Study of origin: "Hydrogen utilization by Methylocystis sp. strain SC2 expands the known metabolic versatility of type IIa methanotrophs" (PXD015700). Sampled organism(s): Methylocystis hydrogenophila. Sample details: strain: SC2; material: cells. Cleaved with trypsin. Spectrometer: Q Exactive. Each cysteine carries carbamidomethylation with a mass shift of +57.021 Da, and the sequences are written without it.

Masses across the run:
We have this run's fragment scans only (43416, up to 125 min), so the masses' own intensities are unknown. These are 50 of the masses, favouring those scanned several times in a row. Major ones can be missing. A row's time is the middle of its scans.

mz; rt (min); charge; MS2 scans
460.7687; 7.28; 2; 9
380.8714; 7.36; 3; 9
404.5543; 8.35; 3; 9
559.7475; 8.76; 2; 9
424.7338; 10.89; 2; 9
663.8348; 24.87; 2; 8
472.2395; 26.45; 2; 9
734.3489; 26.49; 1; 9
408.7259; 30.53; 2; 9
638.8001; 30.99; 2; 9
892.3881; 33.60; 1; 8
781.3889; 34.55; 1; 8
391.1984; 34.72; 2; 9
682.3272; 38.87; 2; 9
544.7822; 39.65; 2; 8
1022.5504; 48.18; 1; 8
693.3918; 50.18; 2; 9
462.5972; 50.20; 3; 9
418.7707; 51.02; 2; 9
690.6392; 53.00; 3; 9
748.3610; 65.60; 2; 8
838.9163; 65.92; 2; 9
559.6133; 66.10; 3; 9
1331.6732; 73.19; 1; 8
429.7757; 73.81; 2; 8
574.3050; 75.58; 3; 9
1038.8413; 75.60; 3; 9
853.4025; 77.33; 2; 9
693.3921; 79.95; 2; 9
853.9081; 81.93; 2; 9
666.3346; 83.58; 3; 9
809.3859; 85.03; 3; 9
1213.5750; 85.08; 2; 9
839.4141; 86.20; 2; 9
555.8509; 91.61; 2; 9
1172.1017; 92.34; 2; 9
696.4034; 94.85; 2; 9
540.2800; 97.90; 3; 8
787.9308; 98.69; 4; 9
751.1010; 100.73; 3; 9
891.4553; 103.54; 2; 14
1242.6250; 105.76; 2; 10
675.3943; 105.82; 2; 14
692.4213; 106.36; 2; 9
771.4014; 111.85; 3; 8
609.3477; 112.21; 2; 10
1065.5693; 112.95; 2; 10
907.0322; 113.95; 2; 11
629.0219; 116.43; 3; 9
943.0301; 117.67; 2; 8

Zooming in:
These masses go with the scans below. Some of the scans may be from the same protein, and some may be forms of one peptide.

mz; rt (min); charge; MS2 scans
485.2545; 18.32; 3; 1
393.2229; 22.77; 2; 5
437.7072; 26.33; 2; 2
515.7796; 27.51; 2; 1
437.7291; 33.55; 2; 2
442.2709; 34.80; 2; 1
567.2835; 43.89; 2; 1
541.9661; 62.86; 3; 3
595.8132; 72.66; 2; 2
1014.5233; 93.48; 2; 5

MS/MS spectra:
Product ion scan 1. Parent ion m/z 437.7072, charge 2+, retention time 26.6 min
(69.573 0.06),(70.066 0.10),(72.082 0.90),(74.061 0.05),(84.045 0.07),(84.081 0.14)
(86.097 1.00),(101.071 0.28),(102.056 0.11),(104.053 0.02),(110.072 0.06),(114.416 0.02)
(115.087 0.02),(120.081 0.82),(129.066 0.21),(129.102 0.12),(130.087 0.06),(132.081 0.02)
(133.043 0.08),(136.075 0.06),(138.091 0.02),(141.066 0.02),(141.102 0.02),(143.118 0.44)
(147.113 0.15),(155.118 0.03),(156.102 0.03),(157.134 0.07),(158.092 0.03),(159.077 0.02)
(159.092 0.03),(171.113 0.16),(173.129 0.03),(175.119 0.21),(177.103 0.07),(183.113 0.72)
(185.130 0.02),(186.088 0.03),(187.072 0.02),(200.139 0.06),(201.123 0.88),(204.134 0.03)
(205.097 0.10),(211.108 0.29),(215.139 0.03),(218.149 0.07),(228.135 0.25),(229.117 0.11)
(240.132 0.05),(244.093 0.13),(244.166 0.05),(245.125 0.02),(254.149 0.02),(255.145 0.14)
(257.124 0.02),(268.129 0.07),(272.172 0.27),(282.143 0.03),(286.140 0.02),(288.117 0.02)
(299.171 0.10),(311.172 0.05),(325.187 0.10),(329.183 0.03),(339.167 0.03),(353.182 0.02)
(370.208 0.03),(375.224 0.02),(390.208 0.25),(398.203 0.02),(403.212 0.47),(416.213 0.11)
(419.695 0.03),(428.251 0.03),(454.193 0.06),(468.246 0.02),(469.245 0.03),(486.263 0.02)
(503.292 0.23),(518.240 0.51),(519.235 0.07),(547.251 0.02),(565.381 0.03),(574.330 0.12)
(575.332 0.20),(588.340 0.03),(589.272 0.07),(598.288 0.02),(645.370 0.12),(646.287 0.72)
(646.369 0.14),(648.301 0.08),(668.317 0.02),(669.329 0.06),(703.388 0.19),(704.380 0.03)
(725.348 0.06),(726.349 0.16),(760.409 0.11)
Ranked matches:
1) EVGADMPR - 99%
Identified fragments:
mz,ion
72.082,V immonium
201.123,a2
518.240,y4
403.212,y3
211.108,b2-H2O
272.172,y2
175.119,y1
255.145,y2-NH3
244.093,internal-GAD
102.056,a1
229.117,b2
70.066,P immonium
589.272,y5
84.045,E-H2O immonium
268.129,b3-H2O
454.193,b5-H2O
158.092,y1-NH3
339.167,b4-H2O
104.053,M immonium
286.140,b3
Probable co-eluting peptide: LNAAIGASR (2+, m/z 436.75): b2 228.135, b3 299.171, b4 370.208, y4 390.208, y5 503.292, y6 574.330, y7 645.370

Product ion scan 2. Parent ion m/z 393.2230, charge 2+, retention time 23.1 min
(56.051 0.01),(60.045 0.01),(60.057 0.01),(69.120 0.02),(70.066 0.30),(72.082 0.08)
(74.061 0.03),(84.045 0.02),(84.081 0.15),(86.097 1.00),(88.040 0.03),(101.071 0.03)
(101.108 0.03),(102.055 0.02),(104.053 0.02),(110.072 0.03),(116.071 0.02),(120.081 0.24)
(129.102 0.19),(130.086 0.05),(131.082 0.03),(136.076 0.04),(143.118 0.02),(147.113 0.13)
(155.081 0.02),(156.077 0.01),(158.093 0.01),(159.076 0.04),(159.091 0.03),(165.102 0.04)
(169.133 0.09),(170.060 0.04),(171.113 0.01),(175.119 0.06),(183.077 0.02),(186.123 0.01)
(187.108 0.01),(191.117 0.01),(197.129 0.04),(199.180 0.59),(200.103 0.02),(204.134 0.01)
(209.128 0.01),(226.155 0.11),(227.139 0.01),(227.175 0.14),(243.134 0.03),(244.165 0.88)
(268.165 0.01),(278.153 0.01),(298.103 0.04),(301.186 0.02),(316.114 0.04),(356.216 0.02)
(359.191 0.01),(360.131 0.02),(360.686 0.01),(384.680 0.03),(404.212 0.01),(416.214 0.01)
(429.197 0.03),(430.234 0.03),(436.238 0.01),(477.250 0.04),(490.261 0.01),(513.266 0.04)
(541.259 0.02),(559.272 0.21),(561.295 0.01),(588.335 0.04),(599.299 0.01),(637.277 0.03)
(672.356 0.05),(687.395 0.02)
Ranked matches:
1) LIEADPK - 99%
Identified fragments:
mz,ion
86.097,L/I immonium
244.165,y2
199.180,a2
70.066,P immonium
559.272,y5
129.102,y1-H2O
84.081,K-NH3 immonium
227.175,b2
147.113,y1
226.155,y2-H2O
672.356,y6
130.086,y1-NH3
298.103,internal-EAD-H2O
316.114,internal-EAD
430.234,y4
101.108,K immonium
243.134,internal-IE
88.040,D immonium
429.197,internal-IEAD
102.055,E immonium
84.045,E-H2O immonium
356.216,b3
541.259,y5-H2O
227.139,y2-NH3
359.191,y3

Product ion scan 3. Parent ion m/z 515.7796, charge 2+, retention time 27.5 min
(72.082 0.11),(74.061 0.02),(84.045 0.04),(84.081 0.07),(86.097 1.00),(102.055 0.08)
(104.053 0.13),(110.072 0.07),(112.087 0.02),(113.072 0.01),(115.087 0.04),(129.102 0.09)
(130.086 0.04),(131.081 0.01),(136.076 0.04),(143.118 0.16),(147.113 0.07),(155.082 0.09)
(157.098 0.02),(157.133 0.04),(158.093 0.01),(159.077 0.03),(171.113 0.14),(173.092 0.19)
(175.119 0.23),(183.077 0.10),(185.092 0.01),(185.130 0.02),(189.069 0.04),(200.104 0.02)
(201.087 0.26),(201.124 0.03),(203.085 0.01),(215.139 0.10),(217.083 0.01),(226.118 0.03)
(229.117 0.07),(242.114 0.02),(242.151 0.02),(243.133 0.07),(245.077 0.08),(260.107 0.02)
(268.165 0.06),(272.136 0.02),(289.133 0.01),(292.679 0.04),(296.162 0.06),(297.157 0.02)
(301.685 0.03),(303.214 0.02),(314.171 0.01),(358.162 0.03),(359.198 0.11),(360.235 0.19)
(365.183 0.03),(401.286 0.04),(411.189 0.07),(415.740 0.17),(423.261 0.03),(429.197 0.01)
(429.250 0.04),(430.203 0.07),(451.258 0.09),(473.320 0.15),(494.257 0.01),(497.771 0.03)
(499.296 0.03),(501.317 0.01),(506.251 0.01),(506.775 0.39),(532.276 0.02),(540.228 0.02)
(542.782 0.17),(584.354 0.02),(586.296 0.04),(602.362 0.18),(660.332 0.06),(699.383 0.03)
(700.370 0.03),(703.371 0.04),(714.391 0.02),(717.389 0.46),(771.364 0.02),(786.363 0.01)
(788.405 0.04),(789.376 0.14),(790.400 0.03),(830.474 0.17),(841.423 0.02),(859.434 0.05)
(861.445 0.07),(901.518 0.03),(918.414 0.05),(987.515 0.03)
Ranked matches:
1) EAIDELGKR - 99%
Identified fragments:
mz,ion
86.097,L/I immonium
717.389,y6
506.775,precursor-H2O++
201.087,b2
175.119,y1
173.092,a2
360.235,y3
602.362,y5
415.740,y7++
830.474,y7
143.118,internal-LG-CO
473.320,y4
171.113,internal-LG
359.198,y6++
183.077,b2-H2O
215.139,internal-EL-CO
451.258,y8++
245.077,internal-DE
102.055,a1
84.081,K-NH3 immonium
229.117,internal-ID
411.189,b4-H2O
243.133,internal-EL
296.162,b3-H2O
157.133,internal-AI-CO
292.679,y5-H2O++
84.045,E-H2O immonium
301.685,y5++
901.518,y8
699.383,y6-H2O
201.124,internal-ID-CO
358.162,internal-IDE
112.087,R-NH3 immonium
584.354,y5-H2O
303.214,y2
185.130,internal-AI
540.228,b5-H2O
314.171,b3
158.093,y1-NH3
429.197,b4
217.083,internal-DE-CO

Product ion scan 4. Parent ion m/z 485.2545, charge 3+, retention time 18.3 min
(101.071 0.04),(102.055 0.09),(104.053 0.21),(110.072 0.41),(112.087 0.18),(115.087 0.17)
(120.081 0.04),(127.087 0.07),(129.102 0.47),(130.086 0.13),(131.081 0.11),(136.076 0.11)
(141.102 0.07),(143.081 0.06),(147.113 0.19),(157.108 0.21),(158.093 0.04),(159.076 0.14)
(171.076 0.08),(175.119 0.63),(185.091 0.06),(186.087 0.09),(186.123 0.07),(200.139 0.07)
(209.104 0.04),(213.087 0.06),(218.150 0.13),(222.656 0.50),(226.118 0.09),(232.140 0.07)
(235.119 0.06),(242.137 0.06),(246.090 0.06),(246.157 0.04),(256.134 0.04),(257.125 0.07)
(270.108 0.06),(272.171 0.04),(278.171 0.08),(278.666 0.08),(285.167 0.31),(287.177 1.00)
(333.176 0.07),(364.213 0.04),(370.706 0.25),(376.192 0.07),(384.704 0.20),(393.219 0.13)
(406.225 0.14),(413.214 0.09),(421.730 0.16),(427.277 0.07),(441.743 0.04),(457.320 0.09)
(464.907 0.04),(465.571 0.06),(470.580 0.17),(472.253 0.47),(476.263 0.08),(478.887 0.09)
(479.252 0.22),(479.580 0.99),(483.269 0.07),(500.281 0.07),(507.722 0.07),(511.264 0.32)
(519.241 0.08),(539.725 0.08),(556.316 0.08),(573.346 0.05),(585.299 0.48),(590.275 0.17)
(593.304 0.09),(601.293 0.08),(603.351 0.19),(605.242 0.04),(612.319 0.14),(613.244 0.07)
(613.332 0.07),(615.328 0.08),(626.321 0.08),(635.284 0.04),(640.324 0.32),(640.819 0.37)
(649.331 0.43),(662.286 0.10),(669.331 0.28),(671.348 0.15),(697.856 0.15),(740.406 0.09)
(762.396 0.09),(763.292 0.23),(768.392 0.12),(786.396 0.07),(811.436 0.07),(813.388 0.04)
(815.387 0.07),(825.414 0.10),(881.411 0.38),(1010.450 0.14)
Ranked matches:
1) RQPETGPDELRR - 99%
Identified fragments:
mz,ion
287.177,y4++
479.580,precursor-NH3+++
175.119,y1
222.656,y3++
585.299,y10++
472.253,y8++
649.331,y11++
881.411,b8
640.819,y11-NH3++
640.324,b11++
511.264,b4
285.167,b2
669.331,b6
479.252,precursor-H2O+++
157.108,y1-H2O
384.704,y6-NH3++
112.087,R-NH3 immonium
421.730,y7++
671.348,y5-NH3
159.076,internal-TG
1010.450,b9
393.219,y6++
768.392,y6-NH3
131.081,internal-TG-CO
825.414,y7-NH3
226.118,internal-QP
413.214,y7-NH3++
102.055,E immonium
556.316,y4-NH3
278.666,y4-NH3++
278.171,y4-H2O++
427.277,y3-NH3
483.269,a4
270.108,internal-GPD
213.087,internal-PD
185.091,internal-PD-CO
573.346,y4
364.213,b3-H2O
256.134,b4++
158.093,y1-NH3
101.071,Q immonium

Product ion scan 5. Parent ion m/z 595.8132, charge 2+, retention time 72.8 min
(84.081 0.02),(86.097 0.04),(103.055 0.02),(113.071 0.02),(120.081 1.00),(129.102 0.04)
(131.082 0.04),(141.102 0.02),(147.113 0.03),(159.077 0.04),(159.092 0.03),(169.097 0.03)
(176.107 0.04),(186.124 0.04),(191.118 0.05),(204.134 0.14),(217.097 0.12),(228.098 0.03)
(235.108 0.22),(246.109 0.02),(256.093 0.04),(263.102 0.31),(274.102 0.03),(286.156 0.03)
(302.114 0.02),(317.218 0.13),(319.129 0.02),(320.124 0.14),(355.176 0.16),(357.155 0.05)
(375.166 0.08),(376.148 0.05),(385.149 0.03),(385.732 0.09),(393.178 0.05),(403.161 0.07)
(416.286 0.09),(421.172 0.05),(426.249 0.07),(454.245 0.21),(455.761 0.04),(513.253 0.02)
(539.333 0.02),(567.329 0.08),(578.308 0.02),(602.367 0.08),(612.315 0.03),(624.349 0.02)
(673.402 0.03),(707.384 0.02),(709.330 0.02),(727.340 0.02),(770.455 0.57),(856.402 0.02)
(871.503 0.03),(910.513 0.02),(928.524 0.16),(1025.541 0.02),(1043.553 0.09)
Ranked matches:
1) FDGTPAWVIGK - 99%
Identified fragments:
mz,ion
120.081,F immonium
770.455,y7
263.102,b2
235.108,a2
454.245,internal-PAWV
928.524,y9
355.176,internal-PAW
320.124,b3
204.134,y2
317.218,y3
385.732,y7++
416.286,y4
1043.553,y10
567.329,internal-PAWVI
602.367,y5
403.161,b4-H2O
421.172,b4
393.178,a4
256.093,internal-DGT-H2O
131.082,internal-GT-CO
129.102,y1-H2O
159.077,internal-GT
186.124,y2-H2O
86.097,L/I immonium
455.761,y9-H2O++
673.402,y6
169.097,internal-PA
871.503,y8
147.113,y1
159.092,W immonium
274.102,internal-DGT
286.156,internal-WV
624.349,internal-PAWVIG
910.513,y9-H2O
1025.541,y10-H2O
302.114,b3-H2O
141.102,internal-PA-CO
84.081,K-NH3 immonium
856.402,b8-H2O

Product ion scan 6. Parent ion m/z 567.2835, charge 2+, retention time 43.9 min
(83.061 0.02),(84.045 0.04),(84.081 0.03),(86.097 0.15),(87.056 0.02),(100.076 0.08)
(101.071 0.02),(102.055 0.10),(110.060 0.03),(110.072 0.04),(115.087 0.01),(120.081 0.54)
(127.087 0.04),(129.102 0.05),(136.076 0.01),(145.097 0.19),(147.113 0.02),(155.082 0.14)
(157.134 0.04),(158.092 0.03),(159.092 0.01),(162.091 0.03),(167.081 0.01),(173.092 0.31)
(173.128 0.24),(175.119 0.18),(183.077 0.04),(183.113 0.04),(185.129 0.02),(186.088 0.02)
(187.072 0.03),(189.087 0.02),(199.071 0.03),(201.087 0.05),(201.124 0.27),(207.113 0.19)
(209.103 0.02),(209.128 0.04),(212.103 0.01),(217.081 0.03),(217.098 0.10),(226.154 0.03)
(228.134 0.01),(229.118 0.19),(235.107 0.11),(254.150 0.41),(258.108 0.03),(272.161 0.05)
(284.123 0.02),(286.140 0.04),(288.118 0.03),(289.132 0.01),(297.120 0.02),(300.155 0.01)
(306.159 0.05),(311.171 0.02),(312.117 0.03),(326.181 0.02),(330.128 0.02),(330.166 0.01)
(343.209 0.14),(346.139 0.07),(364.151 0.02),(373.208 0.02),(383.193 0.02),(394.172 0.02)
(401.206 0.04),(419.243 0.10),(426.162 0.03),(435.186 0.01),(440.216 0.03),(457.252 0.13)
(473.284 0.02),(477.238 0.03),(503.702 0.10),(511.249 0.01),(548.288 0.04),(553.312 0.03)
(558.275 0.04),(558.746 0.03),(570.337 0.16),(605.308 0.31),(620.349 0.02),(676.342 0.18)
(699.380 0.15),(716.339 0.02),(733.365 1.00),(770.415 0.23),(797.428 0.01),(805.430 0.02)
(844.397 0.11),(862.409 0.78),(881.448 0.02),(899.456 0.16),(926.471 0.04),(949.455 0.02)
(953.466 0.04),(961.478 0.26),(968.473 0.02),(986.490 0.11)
Ranked matches:
1) ATVEGAGELMR - 99%
Identified fragments:
mz,ion
733.365,y7
862.409,y8
254.150,b3-H2O
605.308,y5
173.092,b2
201.124,internal-TV
961.478,y9
173.128,internal-TV-CO
145.097,a2
229.118,internal-VE
676.342,y6
175.119,y1
86.097,L/I immonium
155.082,b2-H2O
844.397,y8-H2O
102.055,E immonium
419.243,y3
306.159,y2
272.161,b3
548.288,y4
183.113,internal-TV-H2O
286.140,internal-VEG
84.045,E-H2O immonium
401.206,b4
558.275,precursor-H2O++
440.216,b5-H2O
187.072,internal-EG
158.092,y1-NH3
258.108,internal-EGA
373.208,a4
383.193,b4-H2O
186.088,internal-GAG
716.339,y7-NH3
300.155,internal-GEL
330.166,y6-NH3++
511.249,b6-H2O
289.132,y2-NH3

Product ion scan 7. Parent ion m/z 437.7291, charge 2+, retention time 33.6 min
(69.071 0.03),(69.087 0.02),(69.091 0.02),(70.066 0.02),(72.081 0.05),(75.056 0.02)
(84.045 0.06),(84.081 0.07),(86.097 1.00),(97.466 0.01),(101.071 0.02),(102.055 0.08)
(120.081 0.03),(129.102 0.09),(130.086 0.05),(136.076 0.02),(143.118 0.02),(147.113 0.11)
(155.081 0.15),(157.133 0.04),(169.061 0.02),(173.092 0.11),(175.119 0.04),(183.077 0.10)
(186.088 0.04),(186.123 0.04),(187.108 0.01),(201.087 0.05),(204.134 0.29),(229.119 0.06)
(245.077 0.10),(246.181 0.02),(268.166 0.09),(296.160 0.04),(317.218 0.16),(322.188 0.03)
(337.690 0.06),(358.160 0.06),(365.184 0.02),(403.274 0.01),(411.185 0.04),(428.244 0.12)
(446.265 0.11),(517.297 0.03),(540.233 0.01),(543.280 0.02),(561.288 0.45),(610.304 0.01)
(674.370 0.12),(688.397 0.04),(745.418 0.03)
Against scan 3, this peptide measures about 156.10 Da lighter. Recurring here: scan 3's b2. Moved by the same mass: scan 3's y2 to 147.113 (y1 here), y3 to 204.134 (y2 here), y4 to 317.218 (y3 here), y5 to 446.265 (y4 here), y6 to 561.288 (y5 here).
Ranked matches:
1) EAIDELGK - 99%
Identified fragments:
mz,ion
86.097,L/I immonium
561.288,y5
204.134,y2
317.218,y3
674.370,y6
173.092,a2
446.265,y4
147.113,y1
245.077,internal-DE
183.077,b2-H2O
129.102,y1-H2O
102.055,a1
84.081,K-NH3 immonium
337.690,y6++
358.160,internal-IDE
84.045,E-H2O immonium
229.119,internal-ID
201.087,b2
130.086,y1-NH3
186.123,y2-H2O
411.185,b4-H2O
296.160,b3-H2O
543.280,y5-H2O
540.233,b5-H2O
187.108,y2-NH3

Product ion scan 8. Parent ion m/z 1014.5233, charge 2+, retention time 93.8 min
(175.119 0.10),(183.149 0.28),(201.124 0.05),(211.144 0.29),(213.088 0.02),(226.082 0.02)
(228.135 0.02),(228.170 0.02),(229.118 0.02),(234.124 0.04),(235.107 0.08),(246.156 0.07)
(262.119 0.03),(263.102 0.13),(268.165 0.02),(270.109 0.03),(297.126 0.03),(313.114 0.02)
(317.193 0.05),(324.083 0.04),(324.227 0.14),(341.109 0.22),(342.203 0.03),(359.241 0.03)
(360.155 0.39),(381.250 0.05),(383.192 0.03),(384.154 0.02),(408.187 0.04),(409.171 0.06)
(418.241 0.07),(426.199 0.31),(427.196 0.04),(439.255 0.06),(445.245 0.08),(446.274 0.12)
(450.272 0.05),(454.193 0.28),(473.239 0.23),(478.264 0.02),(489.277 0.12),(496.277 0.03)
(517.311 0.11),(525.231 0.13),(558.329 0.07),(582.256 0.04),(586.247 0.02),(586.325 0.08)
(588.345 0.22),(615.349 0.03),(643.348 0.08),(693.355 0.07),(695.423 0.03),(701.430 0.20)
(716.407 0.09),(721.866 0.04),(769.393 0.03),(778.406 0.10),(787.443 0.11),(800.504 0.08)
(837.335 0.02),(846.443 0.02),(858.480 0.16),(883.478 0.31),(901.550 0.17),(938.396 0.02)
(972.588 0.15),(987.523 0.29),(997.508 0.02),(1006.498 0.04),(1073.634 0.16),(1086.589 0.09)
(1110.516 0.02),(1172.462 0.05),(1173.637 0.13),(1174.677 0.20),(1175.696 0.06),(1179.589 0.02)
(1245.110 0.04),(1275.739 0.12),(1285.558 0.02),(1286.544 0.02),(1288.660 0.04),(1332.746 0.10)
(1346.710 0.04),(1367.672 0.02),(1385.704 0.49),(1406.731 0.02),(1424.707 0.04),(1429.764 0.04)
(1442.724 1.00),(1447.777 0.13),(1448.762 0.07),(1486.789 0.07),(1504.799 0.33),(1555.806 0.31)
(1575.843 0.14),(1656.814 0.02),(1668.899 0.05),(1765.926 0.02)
Ranked matches:
1) DFPILGPDSVEAAQVATAAR - 99%
Identified fragments:
mz,ion
1442.724,y15
1385.704,y14
360.155,b3
883.478,y18++
1555.806,y16
987.523,y10
211.144,internal-PI
183.149,internal-PI-CO
473.239,b4
588.345,y6
858.480,y9
324.227,internal-PIL
263.102,b2
489.277,y5
787.443,y8
778.406,y16++
175.119,y1
1086.589,y11
716.407,y7
235.107,a2
445.245,a4
586.325,b5
643.348,b6
693.355,y14++
418.241,y4
246.156,y2
558.329,a5
201.124,internal-VE-CO
1668.899,y17
317.193,y3
381.250,internal-PILG
721.866,y15++
1424.707,y15-H2O
1288.660,y13
615.349,a6
383.192,internal-LGPD
270.109,internal-GPD
268.165,internal-LGP
229.118,internal-VE
213.088,internal-PD
228.135,internal-QV

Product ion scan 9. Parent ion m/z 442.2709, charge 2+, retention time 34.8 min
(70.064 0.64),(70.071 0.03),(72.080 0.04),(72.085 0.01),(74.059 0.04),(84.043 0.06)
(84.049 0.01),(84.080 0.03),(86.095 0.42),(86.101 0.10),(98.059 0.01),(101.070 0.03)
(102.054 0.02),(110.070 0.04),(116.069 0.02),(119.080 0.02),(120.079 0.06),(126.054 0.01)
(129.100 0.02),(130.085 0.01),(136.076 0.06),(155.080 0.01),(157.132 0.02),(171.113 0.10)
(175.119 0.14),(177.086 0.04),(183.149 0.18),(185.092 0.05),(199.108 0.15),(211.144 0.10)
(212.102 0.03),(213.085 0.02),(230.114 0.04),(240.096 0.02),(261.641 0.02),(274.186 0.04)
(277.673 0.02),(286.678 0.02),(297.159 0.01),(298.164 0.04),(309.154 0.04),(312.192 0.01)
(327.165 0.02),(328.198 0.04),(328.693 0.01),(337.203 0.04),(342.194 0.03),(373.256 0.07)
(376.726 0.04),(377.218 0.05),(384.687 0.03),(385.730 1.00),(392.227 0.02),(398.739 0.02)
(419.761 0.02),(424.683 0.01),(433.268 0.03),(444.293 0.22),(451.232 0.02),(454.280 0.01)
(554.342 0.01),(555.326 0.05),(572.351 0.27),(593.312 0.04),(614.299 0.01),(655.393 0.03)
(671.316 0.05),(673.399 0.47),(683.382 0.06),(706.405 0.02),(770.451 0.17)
Ranked matches:
1) LPTQAVVR - 99%
Identified fragments:
mz,ion
385.730,y7++
70.064,P immonium
673.399,y6
86.095,L/I immonium
572.351,y5
444.293,y4
183.149,a2
770.451,y7
199.108,internal-PT
175.119,y1
171.113,internal-AV
211.144,b2
373.256,y3
84.043,Q-NH3 immonium
555.326,y5-NH3
377.218,y7-NH3++
328.198,y6-H2O++
376.726,y7-H2O++
72.080,V immonium
274.186,y2
337.203,y6++
309.154,internal-PTQ-H2O
230.114,internal-TQ
74.059,T immonium
212.102,internal-TQ-H2O
655.393,y6-H2O
433.268,precursor-H2O++
101.070,Q immonium
286.678,y5++
327.165,internal-PTQ
328.693,y6-NH3++
312.192,b3

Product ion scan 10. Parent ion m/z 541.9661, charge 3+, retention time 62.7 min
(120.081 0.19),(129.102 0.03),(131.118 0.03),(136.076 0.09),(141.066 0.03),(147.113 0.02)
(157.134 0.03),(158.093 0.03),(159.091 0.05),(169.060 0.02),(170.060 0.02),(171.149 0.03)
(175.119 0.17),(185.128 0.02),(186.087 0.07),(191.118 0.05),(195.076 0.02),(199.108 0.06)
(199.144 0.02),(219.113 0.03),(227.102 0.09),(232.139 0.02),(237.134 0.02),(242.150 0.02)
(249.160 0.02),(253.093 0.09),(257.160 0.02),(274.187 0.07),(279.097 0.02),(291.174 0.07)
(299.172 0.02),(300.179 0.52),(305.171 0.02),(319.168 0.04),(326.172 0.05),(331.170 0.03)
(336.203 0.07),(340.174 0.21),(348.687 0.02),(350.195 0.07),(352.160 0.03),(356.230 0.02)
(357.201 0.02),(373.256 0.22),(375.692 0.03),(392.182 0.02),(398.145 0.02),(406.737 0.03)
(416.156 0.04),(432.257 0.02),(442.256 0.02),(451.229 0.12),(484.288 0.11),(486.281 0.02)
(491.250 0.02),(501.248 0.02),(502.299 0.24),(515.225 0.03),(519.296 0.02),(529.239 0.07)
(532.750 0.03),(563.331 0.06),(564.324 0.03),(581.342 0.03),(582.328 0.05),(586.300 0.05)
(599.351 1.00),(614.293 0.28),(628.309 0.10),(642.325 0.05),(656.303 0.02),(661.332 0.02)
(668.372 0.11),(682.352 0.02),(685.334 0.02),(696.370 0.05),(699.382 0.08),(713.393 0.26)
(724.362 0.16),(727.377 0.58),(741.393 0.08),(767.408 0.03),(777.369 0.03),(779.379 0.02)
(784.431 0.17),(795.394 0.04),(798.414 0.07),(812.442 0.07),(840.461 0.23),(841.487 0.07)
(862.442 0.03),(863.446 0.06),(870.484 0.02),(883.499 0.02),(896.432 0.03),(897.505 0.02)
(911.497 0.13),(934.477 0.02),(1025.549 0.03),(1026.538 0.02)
Ranked matches:
1) VVHDYLIANPEVVR - 99%
Identified fragments:
mz,ion
599.351,y5
727.377,b6
300.179,y5++
614.293,b5
713.393,y6
502.299,y4
840.461,b7
373.256,y3
175.119,y1
784.431,y7
911.497,b8
451.229,b4
484.288,y4-H2O
227.102,internal-PE
253.093,internal-HD
136.076,Y immonium
699.382,a6
186.087,internal-AN
812.442,precursor++
336.203,b3
529.239,internal-HDYL
291.174,y5-H2O++
274.187,y2
199.108,internal-PE-CO
582.328,y5-NH3
326.172,internal-PEV
696.370,y6-NH3
586.300,a5
416.156,internal-HDY
171.149,a2
767.408,y7-NH3
581.342,y5-H2O
352.160,internal-VHD
158.093,y1-NH3
157.134,internal-IA-CO
1025.549,b9
515.225,internal-VHDY
883.499,a8
185.128,internal-IA
357.201,y6++
257.160,y2-NH3
279.097,internal-DY
392.182,internal-DYL
237.134,internal-VH
199.144,b2
299.172,internal-IAN
348.687,y6-NH3++
356.230,y3-NH3

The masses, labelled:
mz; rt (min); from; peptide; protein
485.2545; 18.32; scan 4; RQPETGPDELRR; proC
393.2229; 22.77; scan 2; LIEADPK; DsbA family protein (A0ABX6EI06)
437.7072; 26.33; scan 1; EVGADMPR; DsbA family protein (A0ABX6EI06)
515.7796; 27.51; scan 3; EAIDELGKR; DsbA family protein (A0ABX6EI06)
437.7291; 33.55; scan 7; EAIDELGK; DsbA family protein (A0ABX6EI06)
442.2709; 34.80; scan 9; LPTQAVVR; proC
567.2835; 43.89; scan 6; ATVEGAGELMR; proC
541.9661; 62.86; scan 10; VVHDYLIANPEVVR; DsbA family protein (A0ABX6EI06)
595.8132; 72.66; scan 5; FDGTPAWVIGK; DsbA family protein (A0ABX6EI06)
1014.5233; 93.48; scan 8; DFPILGPDSVEAAQVATAAR; DsbA family protein (A0ABX6EI06)

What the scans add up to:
- Scans 1, 2, 3, 5, 7, 8 and 10: 7 peptides of DsbA family protein (F7D13_02950, A0ABX6EI06, Methylocystis rosea). These scans cover residues 46-68, 127-133, 140-159, 192-199 and 225-235 of its 262 residues.
- Scans 4, 6 and 9: 3 peptides of Pyrroline-5-carboxylate reductase (proC, A0ABX6EFF9, Methylocystis rosea). These scans cover residues 110-117 and 207-229 of its 271 residues.